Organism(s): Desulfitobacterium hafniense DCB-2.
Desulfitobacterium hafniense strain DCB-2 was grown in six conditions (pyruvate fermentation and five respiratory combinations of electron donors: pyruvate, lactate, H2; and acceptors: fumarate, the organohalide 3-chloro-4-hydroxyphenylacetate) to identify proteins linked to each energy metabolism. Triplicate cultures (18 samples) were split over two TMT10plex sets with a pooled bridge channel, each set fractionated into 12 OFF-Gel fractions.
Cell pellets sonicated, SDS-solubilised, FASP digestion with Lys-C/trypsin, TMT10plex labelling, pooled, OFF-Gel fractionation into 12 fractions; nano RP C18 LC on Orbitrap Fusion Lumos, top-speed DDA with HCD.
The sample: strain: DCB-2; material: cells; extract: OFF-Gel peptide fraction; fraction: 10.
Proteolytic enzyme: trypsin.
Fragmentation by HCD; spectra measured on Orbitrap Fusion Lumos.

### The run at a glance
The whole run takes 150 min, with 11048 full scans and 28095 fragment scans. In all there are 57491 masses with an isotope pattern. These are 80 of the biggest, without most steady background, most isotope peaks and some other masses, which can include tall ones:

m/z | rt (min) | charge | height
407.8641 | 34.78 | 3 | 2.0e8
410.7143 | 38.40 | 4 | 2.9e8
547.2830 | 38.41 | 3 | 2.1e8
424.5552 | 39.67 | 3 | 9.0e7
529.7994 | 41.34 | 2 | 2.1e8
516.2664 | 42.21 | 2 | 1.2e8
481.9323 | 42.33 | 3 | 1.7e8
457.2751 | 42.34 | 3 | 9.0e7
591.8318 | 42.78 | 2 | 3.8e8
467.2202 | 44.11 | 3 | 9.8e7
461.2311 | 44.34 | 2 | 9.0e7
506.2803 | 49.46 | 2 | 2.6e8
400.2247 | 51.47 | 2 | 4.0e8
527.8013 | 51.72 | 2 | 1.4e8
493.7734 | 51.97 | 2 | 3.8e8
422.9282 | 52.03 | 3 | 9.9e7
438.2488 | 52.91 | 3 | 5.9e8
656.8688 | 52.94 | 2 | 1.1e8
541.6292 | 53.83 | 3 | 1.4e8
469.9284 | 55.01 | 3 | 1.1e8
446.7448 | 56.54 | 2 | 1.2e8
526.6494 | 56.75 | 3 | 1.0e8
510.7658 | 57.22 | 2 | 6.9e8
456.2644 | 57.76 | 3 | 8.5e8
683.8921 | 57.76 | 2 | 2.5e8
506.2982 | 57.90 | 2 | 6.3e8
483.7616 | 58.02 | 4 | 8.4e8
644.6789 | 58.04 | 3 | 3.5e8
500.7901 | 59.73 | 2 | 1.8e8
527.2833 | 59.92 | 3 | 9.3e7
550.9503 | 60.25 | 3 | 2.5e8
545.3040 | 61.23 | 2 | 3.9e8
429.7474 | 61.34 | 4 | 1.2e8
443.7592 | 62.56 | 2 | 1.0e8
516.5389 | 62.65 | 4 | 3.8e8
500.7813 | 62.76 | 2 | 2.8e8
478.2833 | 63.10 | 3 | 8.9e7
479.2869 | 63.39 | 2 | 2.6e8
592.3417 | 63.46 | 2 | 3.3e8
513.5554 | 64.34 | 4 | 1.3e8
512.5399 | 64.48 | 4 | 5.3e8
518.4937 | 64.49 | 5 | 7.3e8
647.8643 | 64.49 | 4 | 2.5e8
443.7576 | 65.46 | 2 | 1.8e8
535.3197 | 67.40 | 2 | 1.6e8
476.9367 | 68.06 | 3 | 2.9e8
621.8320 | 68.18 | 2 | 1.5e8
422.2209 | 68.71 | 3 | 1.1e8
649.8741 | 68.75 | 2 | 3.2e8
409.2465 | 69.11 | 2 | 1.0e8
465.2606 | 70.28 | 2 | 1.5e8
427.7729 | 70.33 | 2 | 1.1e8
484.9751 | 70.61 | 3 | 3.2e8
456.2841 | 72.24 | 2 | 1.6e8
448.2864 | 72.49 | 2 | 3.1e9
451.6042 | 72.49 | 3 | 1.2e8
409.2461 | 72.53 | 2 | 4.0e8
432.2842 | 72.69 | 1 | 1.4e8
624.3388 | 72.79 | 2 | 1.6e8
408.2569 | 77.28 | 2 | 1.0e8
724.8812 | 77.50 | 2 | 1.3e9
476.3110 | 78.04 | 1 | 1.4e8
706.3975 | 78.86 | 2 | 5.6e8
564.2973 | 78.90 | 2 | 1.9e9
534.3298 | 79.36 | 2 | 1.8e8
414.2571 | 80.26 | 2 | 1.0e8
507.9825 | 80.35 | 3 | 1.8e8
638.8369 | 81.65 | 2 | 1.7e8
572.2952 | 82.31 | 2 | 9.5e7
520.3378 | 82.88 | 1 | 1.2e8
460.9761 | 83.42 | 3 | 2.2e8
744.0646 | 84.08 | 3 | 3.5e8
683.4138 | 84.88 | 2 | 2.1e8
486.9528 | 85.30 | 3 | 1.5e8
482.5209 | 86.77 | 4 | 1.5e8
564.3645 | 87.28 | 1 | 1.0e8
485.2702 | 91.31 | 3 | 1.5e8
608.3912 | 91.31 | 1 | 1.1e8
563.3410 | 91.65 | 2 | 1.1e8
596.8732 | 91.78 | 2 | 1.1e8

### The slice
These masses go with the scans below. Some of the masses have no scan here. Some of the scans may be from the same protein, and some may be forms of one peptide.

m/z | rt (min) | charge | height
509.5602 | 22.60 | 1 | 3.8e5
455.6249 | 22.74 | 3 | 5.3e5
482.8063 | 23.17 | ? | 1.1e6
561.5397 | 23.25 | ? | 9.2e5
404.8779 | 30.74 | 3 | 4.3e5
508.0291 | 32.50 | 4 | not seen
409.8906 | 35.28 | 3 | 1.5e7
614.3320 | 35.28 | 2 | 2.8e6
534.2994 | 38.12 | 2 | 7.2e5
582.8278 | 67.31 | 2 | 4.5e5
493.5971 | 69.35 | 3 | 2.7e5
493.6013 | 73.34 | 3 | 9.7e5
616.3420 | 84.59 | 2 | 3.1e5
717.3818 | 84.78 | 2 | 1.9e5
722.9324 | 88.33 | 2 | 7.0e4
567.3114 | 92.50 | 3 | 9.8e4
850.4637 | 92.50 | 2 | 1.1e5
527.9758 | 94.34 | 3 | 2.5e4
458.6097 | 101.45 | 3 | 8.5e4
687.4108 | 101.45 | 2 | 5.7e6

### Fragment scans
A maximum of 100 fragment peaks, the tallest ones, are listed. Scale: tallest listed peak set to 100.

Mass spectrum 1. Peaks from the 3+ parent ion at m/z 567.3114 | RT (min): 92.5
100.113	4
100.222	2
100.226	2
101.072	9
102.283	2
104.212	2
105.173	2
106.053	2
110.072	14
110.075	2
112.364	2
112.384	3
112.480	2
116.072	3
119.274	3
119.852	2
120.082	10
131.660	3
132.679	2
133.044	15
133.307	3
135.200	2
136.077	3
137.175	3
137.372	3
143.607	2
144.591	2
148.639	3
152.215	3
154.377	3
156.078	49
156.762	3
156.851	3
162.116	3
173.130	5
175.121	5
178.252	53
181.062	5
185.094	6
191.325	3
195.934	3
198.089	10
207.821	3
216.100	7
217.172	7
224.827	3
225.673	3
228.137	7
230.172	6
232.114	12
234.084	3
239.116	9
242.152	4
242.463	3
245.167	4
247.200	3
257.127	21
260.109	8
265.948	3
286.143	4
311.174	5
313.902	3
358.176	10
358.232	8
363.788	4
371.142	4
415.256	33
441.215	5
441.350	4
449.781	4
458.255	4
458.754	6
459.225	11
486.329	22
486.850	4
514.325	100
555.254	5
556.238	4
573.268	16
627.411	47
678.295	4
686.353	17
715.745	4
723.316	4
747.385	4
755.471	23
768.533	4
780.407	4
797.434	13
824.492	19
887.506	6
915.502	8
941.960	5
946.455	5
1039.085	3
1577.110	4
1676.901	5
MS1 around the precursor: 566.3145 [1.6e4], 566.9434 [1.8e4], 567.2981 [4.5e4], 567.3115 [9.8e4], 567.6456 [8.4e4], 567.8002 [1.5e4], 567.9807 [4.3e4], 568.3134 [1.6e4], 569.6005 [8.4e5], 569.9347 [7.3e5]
Candidate: [TMT6plex]-QGVIQC[Carbamidomethyl]VLNTTTH (confidence 99%)
Source protein: Carbamoyl phosphate synthase large chain (carB, B8FT10)
Matched peaks: 514.33 is b3; 156.08 is y1; 627.41 is b4; 415.26 is b2; 755.47 is b5; 486.33 is a3; 257.13 is y2; 686.35 is y6; 573.27 is y5; 133.04 is imm(C(cam)); 110.07 is imm(H); 232.11 is internal-C[Carbamidomethyl]V-CO; 459.23 is y4; 198.09 is internal-NT-H2O; 358.18 is y3; 101.07 is imm(Q); 239.12 is y2-H2O; 915.50 is b6; 260.11 is internal-C[Carbamidomethyl]V; 358.23 is b1; 228.14 is internal-LN; 216.10 is internal-NT; 230.17 is tag ion; 887.51 is a6; 441.22 is y4-H2O; 555.25 is y5-H2O; 556.24 is y5-NH3; 242.15 is internal-IQ

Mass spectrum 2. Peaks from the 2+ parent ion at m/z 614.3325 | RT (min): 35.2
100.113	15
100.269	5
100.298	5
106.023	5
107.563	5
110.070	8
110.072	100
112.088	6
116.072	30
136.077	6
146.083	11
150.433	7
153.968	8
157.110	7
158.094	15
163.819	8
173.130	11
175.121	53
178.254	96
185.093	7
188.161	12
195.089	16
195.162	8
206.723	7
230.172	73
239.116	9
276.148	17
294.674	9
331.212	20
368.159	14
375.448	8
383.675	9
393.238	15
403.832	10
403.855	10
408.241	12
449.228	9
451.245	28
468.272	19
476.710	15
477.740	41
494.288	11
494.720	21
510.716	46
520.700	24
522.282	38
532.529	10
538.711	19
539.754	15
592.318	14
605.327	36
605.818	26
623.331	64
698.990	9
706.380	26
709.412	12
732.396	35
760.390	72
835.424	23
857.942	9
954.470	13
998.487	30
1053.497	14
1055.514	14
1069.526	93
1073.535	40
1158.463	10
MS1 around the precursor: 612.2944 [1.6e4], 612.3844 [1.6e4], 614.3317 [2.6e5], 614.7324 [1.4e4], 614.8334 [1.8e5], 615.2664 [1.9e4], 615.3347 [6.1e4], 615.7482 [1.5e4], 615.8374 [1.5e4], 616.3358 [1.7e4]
Candidate: [TMT6plex]-YETHHGVR (confidence 99%)
Source protein: Chaperone protein ClpB (clpB, B8FXB9)
Matched peaks: 110.07 is imm(H); 230.17 is tag ion; 760.39 is b4; 623.33 is b3; 175.12 is y1; 477.74 is b6^2+; 522.28 is b2; 605.33 is y5; 732.40 is a4; 451.25 is y4-NH3; 605.82 is prec-NH3^2+; 706.38 is y6; 835.42 is y7; 331.21 is y3; 468.27 is y4; 195.09 is internal-HG; 393.24 is b1; 158.09 is y1-NH3; 368.16 is internal-ETH; 954.47 is b6; 494.29 is a2; 449.23 is b5^2+; 239.12 is internal-TH; 157.11 is y1-H2O; 112.09 is imm(R-NH3); 136.08 is imm(Y)

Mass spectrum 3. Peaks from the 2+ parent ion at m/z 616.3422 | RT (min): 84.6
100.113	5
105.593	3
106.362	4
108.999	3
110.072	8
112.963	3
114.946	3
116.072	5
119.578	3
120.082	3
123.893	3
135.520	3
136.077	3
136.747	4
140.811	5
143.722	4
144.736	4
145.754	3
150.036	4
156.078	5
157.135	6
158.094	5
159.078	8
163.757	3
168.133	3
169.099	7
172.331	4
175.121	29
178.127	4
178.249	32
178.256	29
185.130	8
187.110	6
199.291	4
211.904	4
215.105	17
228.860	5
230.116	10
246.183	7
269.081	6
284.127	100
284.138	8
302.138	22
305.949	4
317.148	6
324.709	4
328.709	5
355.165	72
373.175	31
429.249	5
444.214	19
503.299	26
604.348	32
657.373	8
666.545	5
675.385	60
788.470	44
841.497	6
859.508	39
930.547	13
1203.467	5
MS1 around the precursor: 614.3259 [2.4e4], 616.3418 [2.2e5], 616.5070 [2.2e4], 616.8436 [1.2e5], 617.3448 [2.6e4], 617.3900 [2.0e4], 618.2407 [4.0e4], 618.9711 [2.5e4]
Candidate: unknown

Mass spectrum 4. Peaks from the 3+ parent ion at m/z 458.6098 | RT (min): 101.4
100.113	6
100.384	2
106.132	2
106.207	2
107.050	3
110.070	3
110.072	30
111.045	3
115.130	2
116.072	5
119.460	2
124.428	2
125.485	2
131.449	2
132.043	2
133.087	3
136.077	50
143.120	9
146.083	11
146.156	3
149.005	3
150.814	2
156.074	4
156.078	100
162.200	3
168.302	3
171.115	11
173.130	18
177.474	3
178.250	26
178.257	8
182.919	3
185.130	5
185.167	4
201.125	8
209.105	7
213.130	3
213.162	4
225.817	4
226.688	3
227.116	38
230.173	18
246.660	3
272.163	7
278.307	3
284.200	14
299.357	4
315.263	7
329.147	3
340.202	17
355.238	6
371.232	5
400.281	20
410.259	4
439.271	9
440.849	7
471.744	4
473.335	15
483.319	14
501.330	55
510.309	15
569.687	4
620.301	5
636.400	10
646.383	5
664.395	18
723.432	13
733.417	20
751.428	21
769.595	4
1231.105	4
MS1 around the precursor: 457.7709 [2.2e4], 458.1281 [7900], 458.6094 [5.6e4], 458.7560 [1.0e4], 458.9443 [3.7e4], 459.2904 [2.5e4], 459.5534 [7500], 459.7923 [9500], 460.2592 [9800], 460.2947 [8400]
Candidate: [TMT6plex]-IGTYSLAVLAH (confidence 99%)
Source protein: Methylthioribose-1-phosphate isomerase (mtnA, B8FRM1)
Matched peaks: 156.08 is y1; 501.33 is b3; 136.08 is imm(Y); 227.12 is y2; 110.07 is imm(H); 751.43 is b5; 400.28 is b2; 733.42 is b5-H2O; 230.17 is tag ion; 664.40 is b4; 173.13 is internal-SL-CO; 340.20 is y3; 510.31 is y5; 473.34 is a3; 284.20 is internal-LAV; 483.32 is b3-H2O; 723.43 is a5; 171.12 is internal-AV; 636.40 is a4; 439.27 is y4; 143.12 is internal-AV-CO; 201.13 is internal-SL; 209.11 is y2-H2O; 272.16 is internal-SLA; 315.26 is a1; 355.24 is internal-AVLA; 646.38 is b4-H2O; 371.23 is internal-SLAV; 185.13 is internal-LA; 185.17 is internal-VL-CO; 213.16 is internal-VL

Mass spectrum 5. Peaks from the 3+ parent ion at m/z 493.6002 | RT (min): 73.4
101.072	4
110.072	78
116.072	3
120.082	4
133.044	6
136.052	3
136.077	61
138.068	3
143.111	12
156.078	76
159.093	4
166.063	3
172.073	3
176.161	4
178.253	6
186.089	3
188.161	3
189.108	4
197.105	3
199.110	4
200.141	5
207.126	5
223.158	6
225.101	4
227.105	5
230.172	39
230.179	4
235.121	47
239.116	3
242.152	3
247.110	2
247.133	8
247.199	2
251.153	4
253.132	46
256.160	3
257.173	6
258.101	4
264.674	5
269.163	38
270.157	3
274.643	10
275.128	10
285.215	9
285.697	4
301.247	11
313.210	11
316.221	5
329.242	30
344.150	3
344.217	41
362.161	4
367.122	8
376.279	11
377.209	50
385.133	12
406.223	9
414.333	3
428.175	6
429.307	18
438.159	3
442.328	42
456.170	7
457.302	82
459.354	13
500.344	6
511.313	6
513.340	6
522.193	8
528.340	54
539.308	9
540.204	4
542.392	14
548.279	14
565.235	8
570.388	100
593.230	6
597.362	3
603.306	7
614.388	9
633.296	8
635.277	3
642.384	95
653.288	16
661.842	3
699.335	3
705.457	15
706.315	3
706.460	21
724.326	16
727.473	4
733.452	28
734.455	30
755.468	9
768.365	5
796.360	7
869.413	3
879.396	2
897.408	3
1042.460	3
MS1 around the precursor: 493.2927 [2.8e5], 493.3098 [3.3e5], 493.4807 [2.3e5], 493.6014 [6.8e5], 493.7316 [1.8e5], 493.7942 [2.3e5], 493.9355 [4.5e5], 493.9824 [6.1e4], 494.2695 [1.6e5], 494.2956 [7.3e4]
Candidate: [TMT6plex]-NLANLAC[Carbamidomethyl]SHHI (confidence 99%)
Source protein: PHP domain protein (Dhaf_3099, B8G061)
Matched peaks: 642.38 is b4; 457.30 is b2; 110.07 is imm(H); 528.34 is b3; 344.22 is b1; 230.17 is tag ion; 269.16 is y2; 429.31 is a2; 653.29 is y5; 724.33 is y6; 385.13 is internal-C[Carbamidomethyl]SH; 614.39 is a4; 755.47 is b5; 406.22 is y3; 367.12 is internal-C[Carbamidomethyl]SH-H2O; 522.19 is internal-C[Carbamidomethyl]SHH; 247.13 is y4^2+; 456.17 is internal-AC[Carbamidomethyl]SH; 500.34 is a3; 133.04 is imm(C(cam)); 511.31 is b3-NH3; 316.22 is a1; 251.15 is y2-H2O; 727.47 is a5; 362.16 is internal-SHH; 635.28 is y5-H2O; 344.15 is internal-SHH-H2O; 706.32 is y6-H2O

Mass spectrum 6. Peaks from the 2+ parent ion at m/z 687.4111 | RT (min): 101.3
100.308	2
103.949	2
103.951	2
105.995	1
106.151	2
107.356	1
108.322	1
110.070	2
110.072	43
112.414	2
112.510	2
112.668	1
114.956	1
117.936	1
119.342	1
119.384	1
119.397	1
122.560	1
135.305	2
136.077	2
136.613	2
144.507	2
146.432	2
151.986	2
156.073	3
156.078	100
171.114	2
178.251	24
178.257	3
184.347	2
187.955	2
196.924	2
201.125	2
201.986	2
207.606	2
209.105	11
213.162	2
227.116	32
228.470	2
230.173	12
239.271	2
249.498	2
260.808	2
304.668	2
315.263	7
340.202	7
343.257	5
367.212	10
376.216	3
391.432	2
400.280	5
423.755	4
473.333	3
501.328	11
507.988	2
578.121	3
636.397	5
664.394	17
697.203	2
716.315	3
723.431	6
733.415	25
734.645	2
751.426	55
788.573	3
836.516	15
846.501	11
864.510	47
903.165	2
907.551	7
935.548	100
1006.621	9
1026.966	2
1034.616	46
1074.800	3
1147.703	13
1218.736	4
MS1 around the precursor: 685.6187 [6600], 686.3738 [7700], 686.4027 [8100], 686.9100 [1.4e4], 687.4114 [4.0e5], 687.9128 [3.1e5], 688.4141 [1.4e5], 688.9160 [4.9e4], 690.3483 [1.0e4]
Same neutral mass as scan 4, in a different charge state and at about the same time. The peaks in common include that scan's b2, b3, b4, b5, y1, y2 and y3.
Candidate: [TMT6plex]-IGTYSLAVLAH (confidence 99%)
Source protein: Methylthioribose-1-phosphate isomerase (mtnA, B8FRM1)
Matched peaks: 156.08 is y1; 935.55 is b7; 751.43 is b5; 864.51 is b6; 1034.62 is b8; 110.07 is imm(H); 227.12 is y2; 733.42 is b5-H2O; 664.39 is b4; 836.52 is a6; 1147.70 is b9; 230.17 is tag ion; 501.33 is b3; 846.50 is b6-H2O; 209.11 is y2-H2O; 1006.62 is a8; 907.55 is a7; 340.20 is y3; 315.26 is a1; 723.43 is a5; 636.40 is a4; 400.28 is b2; 343.26 is b1; 1218.74 is b10; 473.33 is a3; 136.08 is imm(Y); 213.16 is internal-VL; 201.13 is internal-SL; 171.11 is internal-AV

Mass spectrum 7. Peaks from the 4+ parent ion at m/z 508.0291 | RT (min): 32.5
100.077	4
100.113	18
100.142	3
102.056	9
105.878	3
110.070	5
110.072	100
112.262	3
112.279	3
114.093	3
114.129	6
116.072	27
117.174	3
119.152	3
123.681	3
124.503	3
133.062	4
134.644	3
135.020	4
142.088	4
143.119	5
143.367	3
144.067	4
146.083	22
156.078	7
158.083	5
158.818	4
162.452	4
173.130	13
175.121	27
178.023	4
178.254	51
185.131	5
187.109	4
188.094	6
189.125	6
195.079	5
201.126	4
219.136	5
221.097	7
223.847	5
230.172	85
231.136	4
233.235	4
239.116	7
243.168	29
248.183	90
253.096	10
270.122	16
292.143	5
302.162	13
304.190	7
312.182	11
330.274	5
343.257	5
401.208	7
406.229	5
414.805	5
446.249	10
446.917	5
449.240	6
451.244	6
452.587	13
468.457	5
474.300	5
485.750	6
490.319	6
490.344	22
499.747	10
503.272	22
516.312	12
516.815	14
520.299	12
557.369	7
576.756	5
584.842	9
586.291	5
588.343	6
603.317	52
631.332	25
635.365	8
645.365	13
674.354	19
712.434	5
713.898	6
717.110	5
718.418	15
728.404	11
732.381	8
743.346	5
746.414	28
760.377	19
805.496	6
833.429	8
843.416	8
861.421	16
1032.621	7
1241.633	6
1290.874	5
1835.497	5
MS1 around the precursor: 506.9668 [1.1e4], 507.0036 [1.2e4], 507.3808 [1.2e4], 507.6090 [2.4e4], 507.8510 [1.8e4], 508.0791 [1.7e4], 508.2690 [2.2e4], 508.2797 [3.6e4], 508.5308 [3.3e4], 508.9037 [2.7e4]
Candidate: [TMT6plex]-ESGQETHK[TMT6plex]APGHHR (confidence 99%)
Source protein: Glutamate racemase (murI, B8FVK7)
Matched peaks: 110.07 is imm(H); 230.17 is tag ion; 603.32 is y5; 175.12 is y1; 631.33 is b4; 503.27 is b3; 760.38 is b5; 674.35 is y6; 861.42 is b6; 516.82 is y7^2+ M+1; 302.16 is y5^2+; 452.59 is b8^3+; 516.31 is y7^2+; 312.18 is y2; 446.25 is b2; 499.75 is b7^2+; 584.84 is y8^2+; 102.06 is imm(E); 732.38 is a5; 843.42 is b6-H2O; 635.37 is y9^2+; 833.43 is a6; 449.24 is y3; 713.90 is b9^2+; 743.35 is b5-NH3; 586.29 is y5-NH3; 292.14 is internal-PGH

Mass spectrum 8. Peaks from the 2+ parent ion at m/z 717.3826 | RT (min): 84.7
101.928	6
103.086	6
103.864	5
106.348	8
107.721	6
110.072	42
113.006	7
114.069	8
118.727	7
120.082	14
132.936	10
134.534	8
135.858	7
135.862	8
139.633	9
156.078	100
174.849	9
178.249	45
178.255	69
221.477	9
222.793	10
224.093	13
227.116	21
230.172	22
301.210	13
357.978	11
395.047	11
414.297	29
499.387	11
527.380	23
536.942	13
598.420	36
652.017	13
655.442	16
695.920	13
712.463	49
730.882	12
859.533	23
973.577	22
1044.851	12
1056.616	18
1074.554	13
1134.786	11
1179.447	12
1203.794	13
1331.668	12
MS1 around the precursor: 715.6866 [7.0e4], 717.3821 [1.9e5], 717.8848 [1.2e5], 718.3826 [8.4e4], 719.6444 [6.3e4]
Candidate: [TMT6plex]-ALLAGGFNM[Oxidation]SAH (confidence 99%)
Source protein: Carbamoyl phosphate synthase large chain (carB, B8FT10)
Matched peaks: 156.08 is y1; 712.46 is b6; 110.07 is imm(H); 598.42 is b4; 414.30 is b2; 859.53 is b7; 527.38 is b3; 230.17 is tag ion; 973.58 is b8; 227.12 is y2; 1056.62 is b9-CH4SO; 655.44 is b5; 120.08 is imm(F); 301.21 is b1; 499.39 is a3

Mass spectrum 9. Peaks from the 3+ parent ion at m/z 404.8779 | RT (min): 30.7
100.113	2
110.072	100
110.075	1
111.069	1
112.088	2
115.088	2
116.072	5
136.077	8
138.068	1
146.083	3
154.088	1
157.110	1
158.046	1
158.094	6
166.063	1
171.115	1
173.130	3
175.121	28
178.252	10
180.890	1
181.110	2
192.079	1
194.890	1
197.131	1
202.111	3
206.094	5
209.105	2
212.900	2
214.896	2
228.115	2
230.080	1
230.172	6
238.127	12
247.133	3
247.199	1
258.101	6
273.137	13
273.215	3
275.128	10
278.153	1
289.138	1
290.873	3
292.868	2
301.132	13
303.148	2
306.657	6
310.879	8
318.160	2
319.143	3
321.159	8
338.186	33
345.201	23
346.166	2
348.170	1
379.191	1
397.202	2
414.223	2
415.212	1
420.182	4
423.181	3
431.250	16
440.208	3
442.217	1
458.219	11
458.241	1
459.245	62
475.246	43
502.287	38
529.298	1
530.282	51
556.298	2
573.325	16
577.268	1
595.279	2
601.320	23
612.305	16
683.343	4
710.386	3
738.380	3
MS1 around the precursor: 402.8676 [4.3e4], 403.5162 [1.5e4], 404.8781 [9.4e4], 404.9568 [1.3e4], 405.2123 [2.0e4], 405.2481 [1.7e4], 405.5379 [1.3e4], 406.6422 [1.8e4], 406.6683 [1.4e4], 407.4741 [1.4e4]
Candidate: [TMT6plex]-DNAAHHYR (confidence 99%)
Source protein: Putative zinc-finger domain-containing protein (Dhaf_0765, B8FW43)
Matched peaks: 110.07 is imm(H); 459.25 is b2; 530.28 is b3; 475.25 is y3; 502.29 is a3; 338.19 is y2; 175.12 is y1; 601.32 is b4; 345.20 is b1; 431.25 is a2; 612.31 is y4; 573.33 is a4; 301.13 is internal-HY; 273.14 is internal-HY-CO; 238.13 is y3^2+; 458.22 is y3-NH3; 275.13 is internal-HH; 136.08 is imm(Y); 321.16 is y2-NH3; 158.09 is y1-NH3; 306.66 is y4^2+; 230.17 is tag ion; 683.34 is y5; 710.39 is a5; 247.13 is internal-HH-CO; 738.38 is b5; 595.28 is y4-NH3; 112.09 is imm(R-NH3); 209.11 is internal-AH; 346.17 is internal-AHH; 181.11 is internal-AH-CO; 157.11 is y1-H2O; 442.22 is b2-NH3

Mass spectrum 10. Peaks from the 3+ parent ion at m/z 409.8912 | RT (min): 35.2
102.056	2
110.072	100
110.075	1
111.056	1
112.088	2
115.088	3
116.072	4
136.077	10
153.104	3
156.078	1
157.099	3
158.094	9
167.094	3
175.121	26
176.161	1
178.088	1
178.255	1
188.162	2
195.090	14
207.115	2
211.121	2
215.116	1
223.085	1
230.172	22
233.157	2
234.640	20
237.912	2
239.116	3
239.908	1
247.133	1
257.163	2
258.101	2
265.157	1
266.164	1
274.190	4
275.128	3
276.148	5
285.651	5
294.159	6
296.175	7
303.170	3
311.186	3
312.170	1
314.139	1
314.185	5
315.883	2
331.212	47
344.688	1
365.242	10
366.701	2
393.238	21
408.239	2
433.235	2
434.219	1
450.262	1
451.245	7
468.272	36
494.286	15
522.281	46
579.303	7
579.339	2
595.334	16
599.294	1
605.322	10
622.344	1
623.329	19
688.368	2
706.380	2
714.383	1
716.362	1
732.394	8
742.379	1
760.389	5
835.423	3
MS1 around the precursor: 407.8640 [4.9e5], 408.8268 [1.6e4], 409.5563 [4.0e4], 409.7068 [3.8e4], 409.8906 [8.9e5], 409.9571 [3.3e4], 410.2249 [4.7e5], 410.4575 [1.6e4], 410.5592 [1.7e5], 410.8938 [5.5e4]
Same neutral mass as scan 2, at another charge and at about the same time. The peaks in common include that scan's b2, b3, b4, y1, y3, y4, y6 and y7.
Candidate: [TMT6plex]-YETHHGVR (confidence 99%)
Source protein: Chaperone protein ClpB (clpB, B8FXB9)
Matched peaks: 110.07 is imm(H); 331.21 is y3; 522.28 is b2; 468.27 is y4; 175.12 is y1; 230.17 is tag ion; 393.24 is b1; 234.64 is y4^2+; 623.33 is b3; 595.33 is a3; 494.29 is a2; 195.09 is internal-HG; 365.24 is a1; 136.08 is imm(Y); 158.09 is y1-NH3; 732.39 is a4; 451.25 is y4-NH3; 294.16 is internal-HGV; 760.39 is b4; 314.19 is y3-NH3; 274.19 is y2; 167.09 is internal-HG-CO; 157.10 is internal-GV; 239.12 is internal-TH; 835.42 is y7; 275.13 is internal-HH; 303.17 is y5^2+; 211.12 is internal-TH-CO; 706.38 is y6; 688.37 is y6-H2O; 257.16 is y2-NH3; 102.06 is imm(E); 112.09 is imm(R-NH3); 344.69 is y6-H2O^2+; 742.38 is b4-H2O; 247.13 is internal-HH-CO; 450.26 is y4-H2O

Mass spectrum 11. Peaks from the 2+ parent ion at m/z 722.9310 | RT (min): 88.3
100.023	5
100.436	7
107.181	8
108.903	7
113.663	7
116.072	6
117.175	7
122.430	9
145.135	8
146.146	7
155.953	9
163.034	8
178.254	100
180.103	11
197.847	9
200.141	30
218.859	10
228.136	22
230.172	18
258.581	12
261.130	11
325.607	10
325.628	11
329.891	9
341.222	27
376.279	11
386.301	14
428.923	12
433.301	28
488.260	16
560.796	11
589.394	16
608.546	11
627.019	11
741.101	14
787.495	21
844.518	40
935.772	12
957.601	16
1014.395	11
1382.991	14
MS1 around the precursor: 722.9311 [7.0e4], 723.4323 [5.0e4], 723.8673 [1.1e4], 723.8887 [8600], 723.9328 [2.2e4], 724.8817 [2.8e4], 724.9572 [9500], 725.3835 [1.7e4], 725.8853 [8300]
Candidate: NILM[Oxidation]IGPTGVGK[TMT6plex] (confidence 99%)
Source protein: ATP-dependent protease ATPase subunit HslU (hslU, B8FRG8)
Matched peaks: 844.52 is y7; 200.14 is a2; 433.30 is y2; 341.22 is b3; 228.14 is b2; 787.50 is y6; 230.17 is tag ion; 488.26 is b4; 957.60 is y8; 589.39 is y4; 376.28 is y1

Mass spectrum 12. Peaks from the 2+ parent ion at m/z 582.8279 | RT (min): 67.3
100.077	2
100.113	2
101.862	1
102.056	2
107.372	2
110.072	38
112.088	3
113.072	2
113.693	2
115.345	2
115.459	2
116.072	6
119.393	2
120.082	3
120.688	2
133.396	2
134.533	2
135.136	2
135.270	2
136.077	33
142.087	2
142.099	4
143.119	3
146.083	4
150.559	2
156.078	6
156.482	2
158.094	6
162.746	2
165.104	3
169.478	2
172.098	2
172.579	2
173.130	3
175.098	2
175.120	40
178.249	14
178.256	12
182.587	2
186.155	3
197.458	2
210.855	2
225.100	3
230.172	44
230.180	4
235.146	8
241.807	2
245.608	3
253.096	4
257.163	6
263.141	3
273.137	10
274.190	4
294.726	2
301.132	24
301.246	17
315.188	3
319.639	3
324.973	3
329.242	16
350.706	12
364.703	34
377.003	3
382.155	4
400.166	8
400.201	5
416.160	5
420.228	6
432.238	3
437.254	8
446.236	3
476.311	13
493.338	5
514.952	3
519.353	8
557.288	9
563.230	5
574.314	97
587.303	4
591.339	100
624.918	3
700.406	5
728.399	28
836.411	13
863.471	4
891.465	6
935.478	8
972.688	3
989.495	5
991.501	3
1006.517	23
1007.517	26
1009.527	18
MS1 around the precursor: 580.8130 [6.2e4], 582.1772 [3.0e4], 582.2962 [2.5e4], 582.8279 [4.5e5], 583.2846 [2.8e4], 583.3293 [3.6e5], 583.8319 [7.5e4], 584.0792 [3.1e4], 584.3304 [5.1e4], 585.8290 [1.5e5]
Candidate: [TMT6plex]-VFDHYVR (confidence 98%)
Source protein: Metal dependent phosphohydrolase (Dhaf_4085, B8FT78)
Matched peaks: 591.34 is b3; 574.31 is y4; 230.17 is tag ion; 175.12 is y1; 110.07 is imm(H); 364.70 is b4^2+; 136.08 is imm(Y); 728.40 is b4; 301.13 is internal-HY; 301.25 is a1; 329.24 is b1; 836.41 is y6; 476.31 is b2; 273.14 is internal-HY-CO; 557.29 is y4-NH3; 400.17 is internal-FDH; 235.15 is internal-YV-CO; 437.25 is y3; 891.47 is b5; 257.16 is y2-NH3; 420.23 is y3-NH3; 158.09 is y1-NH3; 416.16 is internal-DHY; 400.20 is internal-HYV; 563.23 is internal-FDHY; 700.41 is a4; 863.47 is a5; 274.19 is y2; 253.10 is internal-DH; 263.14 is internal-YV; 446.24 is b5^2+; 225.10 is internal-DH-CO; 112.09 is imm(R-NH3); 120.08 is imm(F)

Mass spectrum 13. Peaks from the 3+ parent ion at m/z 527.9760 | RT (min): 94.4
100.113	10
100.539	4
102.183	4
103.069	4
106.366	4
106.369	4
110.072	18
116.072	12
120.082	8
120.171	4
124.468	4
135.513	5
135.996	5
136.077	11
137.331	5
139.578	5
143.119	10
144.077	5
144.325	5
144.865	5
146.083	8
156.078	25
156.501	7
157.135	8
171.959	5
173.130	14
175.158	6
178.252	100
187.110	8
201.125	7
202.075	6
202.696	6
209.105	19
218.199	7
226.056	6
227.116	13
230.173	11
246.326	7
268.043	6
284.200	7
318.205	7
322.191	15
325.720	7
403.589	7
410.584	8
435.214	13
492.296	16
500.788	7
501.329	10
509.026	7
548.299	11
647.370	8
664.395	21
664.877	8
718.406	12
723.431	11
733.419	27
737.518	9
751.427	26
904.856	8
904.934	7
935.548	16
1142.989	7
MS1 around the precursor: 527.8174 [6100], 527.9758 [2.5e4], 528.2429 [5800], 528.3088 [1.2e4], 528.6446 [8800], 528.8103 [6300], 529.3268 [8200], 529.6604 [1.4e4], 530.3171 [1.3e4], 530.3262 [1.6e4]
Relative to scan 6, the neutral mass is about 208.10 Da heavier. Recurring here: scan 6's b3, b4, b5, b7, y1 and y2. Moved by the same mass: that scan's y3 to 548.30 (y5 here).
Candidate: [TMT6plex]-IGTYSLAVLAHAH (confidence 99%)
Source protein: Methylthioribose-1-phosphate isomerase (mtnA, B8FRM1)
Matched peaks: 733.42 is b5-H2O; 751.43 is b5; 156.08 is y1; 664.40 is b4; 209.11 is y2-H2O; 110.07 is imm(H); 935.55 is b7; 322.19 is internal-LAH; 435.21 is y4; 227.12 is y2; 718.41 is y7; 136.08 is imm(Y); 723.43 is a5; 230.17 is tag ion; 548.30 is y5; 501.33 is b3; 647.37 is y6; 284.20 is internal-LAV

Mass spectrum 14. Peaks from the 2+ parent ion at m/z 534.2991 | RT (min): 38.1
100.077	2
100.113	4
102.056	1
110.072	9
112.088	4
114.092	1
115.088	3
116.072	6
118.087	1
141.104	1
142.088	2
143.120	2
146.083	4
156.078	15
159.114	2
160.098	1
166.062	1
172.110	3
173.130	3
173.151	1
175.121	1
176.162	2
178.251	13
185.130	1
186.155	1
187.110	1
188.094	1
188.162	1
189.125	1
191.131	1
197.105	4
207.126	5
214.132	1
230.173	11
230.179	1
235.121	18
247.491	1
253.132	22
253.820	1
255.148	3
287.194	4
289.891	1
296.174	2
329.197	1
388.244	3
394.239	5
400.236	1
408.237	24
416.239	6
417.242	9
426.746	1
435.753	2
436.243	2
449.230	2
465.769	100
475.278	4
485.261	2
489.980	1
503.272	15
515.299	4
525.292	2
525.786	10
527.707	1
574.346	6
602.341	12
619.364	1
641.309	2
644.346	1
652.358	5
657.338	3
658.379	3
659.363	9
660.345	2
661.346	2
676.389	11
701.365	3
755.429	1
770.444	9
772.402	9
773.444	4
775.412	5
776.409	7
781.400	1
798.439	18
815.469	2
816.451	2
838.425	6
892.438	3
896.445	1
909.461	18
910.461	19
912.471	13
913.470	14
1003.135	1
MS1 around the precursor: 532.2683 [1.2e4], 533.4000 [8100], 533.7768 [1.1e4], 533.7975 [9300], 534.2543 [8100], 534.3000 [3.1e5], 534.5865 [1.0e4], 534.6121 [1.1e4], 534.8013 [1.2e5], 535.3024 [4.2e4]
Candidate: [TMT6plex]-GESVGRPH (confidence 99%)
Source protein: PHP domain protein (Dhaf_3099, B8G061)
Matched peaks: 408.24 is b6^2+; 253.13 is y2; 235.12 is y2-H2O; 798.44 is b6-NH3; 503.27 is b3; 156.08 is y1; 602.34 is b4; 230.17 is tag ion; 525.79 is prec-NH3^2+; 659.36 is b5; 110.07 is imm(H); 574.35 is a4; 416.24 is b2; 652.36 is y6; 112.09 is imm(R-NH3); 287.19 is b1; 475.28 is a3; 388.24 is a2; 815.47 is b6; 485.26 is b3-H2O; 449.23 is y4-NH3; 525.29 is prec-H2O^2+; 400.24 is internal-SVGR; 781.40 is y7; 102.06 is imm(E)

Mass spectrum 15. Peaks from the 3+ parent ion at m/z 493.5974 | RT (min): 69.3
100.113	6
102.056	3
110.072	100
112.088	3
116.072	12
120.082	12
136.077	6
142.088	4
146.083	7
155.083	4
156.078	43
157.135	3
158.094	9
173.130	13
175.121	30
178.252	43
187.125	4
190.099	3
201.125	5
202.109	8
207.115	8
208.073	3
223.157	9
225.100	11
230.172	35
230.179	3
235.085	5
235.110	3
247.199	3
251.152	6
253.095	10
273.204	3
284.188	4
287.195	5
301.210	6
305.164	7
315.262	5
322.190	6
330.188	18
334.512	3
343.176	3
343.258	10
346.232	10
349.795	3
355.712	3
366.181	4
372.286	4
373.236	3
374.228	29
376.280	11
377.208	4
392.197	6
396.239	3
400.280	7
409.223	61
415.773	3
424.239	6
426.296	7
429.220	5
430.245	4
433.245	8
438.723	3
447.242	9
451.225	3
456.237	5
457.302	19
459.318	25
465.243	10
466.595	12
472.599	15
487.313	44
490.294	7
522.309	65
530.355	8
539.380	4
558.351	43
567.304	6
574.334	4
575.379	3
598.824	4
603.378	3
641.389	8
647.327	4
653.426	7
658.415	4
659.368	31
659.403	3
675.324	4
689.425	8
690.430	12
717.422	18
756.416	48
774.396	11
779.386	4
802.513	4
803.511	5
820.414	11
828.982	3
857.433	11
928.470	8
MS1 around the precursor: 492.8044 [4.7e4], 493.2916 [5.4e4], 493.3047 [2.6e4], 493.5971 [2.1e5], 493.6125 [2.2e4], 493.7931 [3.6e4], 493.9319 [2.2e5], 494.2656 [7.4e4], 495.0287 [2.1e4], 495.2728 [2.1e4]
Candidate: [TMT6plex]-GSIAM[Oxidation]DHISFR (confidence 99%)
Source protein: ABC transporter related (Dhaf_0113, B8FZ99)
Matched peaks: 110.07 is imm(H); 522.31 is y4; 409.22 is y3; 756.42 is b6-CH4SO; 487.31 is b3; 558.35 is b4; 230.17 is tag ion; 659.37 is y5; 175.12 is y1; 374.23 is b2; 459.32 is a3; 330.19 is y5^2+; 173.13 is internal-SI-CO; 120.08 is imm(F); 857.43 is y7-CH4SO; 774.40 is y6; 820.41 is b6; 225.10 is internal-DH-CO; 253.10 is internal-DH; 346.23 is a2; 158.09 is y1-NH3; 223.16 is internal-HI-CO; 207.12 is internal-SF-CO; 928.47 is y8-CH4SO; 641.39 is b5-CH4SO; 530.36 is a4; 305.16 is y2-NH3; 322.19 is y2; 392.20 is y3-NH3; 251.15 is internal-HI; 287.20 is b1; 201.13 is internal-SI; 366.18 is internal-DHI; 112.09 is imm(R-NH3); 235.11 is internal-SF

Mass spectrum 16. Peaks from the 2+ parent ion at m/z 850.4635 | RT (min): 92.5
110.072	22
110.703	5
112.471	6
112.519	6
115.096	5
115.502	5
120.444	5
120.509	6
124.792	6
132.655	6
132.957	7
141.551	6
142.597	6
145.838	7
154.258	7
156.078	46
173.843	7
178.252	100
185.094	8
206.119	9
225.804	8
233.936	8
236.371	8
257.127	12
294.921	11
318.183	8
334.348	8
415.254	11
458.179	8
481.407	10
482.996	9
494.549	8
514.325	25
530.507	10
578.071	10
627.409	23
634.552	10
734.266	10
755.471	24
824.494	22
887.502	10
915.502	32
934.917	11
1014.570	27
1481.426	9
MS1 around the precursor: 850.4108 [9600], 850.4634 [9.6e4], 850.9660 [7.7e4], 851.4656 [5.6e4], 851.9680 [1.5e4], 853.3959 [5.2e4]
The same neutral mass as scan 1, at another charge and at about the same time. The peaks in common include scan 1's b2, b3, b4, b5, b6, y1 and y2.
Candidate: [TMT6plex]-QGVIQC[Carbamidomethyl]VLNTTTH (confidence 99%)
Source protein: Carbamoyl phosphate synthase large chain (carB, B8FT10)
Matched peaks: 156.08 is y1; 915.50 is b6; 1014.57 is b7; 514.33 is b3; 755.47 is b5; 627.41 is b4; 110.07 is imm(H); 257.13 is y2; 415.25 is b2; 887.50 is a6

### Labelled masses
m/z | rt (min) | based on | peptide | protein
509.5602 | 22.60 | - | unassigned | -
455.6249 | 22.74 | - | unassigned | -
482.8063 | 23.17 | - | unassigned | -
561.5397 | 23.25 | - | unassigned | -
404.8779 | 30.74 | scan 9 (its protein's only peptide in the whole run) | [TMT6plex]-DNAAHHYR | Putative zinc-finger domain-containing protein (B8FW43) (rests on one peptide)
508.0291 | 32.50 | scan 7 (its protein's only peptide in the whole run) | [TMT6plex]-ESGQETHK[TMT6plex]APGHHR | murI (rests on one peptide)
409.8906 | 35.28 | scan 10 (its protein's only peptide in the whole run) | [TMT6plex]-YETHHGVR | clpB (rests on one peptide)
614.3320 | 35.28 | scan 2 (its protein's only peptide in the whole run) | [TMT6plex]-YETHHGVR | clpB (rests on one peptide)
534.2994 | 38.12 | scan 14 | [TMT6plex]-GESVGRPH | PHP domain protein (B8G061)
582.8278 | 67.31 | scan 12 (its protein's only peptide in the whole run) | [TMT6plex]-VFDHYVR | Metal dependent phosphohydrolase (B8FT78) (rests on one peptide)
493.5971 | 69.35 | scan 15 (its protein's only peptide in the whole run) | [TMT6plex]-GSIAM[Oxidation]DHISFR | ABC transporter related (B8FZ99) (rests on one peptide)
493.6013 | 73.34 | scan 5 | [TMT6plex]-NLANLAC[Carbamidomethyl]SHHI | PHP domain protein (B8G061)
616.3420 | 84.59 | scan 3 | unassigned | -
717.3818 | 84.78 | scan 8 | [TMT6plex]-ALLAGGFNM[Oxidation]SAH | carB
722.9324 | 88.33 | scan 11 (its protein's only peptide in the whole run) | NILM[Oxidation]IGPTGVGK[TMT6plex] | hslU (rests on one peptide)
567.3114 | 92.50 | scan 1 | [TMT6plex]-QGVIQC[Carbamidomethyl]VLNTTTH | carB
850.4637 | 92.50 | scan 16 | [TMT6plex]-QGVIQC[Carbamidomethyl]VLNTTTH | carB
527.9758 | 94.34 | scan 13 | [TMT6plex]-IGTYSLAVLAHAH | mtnA
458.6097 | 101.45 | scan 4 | [TMT6plex]-IGTYSLAVLAH | mtnA
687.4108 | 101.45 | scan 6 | [TMT6plex]-IGTYSLAVLAH | mtnA

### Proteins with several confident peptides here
- Scans 1, 8 and 16: 2 peptides of Carbamoyl phosphate synthase large chain (carB, B8FT10). These scans cover residues 930-941 and 1006-1018 of its 1065 residues.
- Scans 4, 6 and 13: 2 peptides of Methylthioribose-1-phosphate isomerase (mtnA, B8FRM1). These scans cover residues 247-259 of its 345 residues.
- Scans 5 and 14: 2 peptides of PHP domain protein (Dhaf_3099, B8G061). These scans cover residues 135-142 and 276-286 of its 286 residues.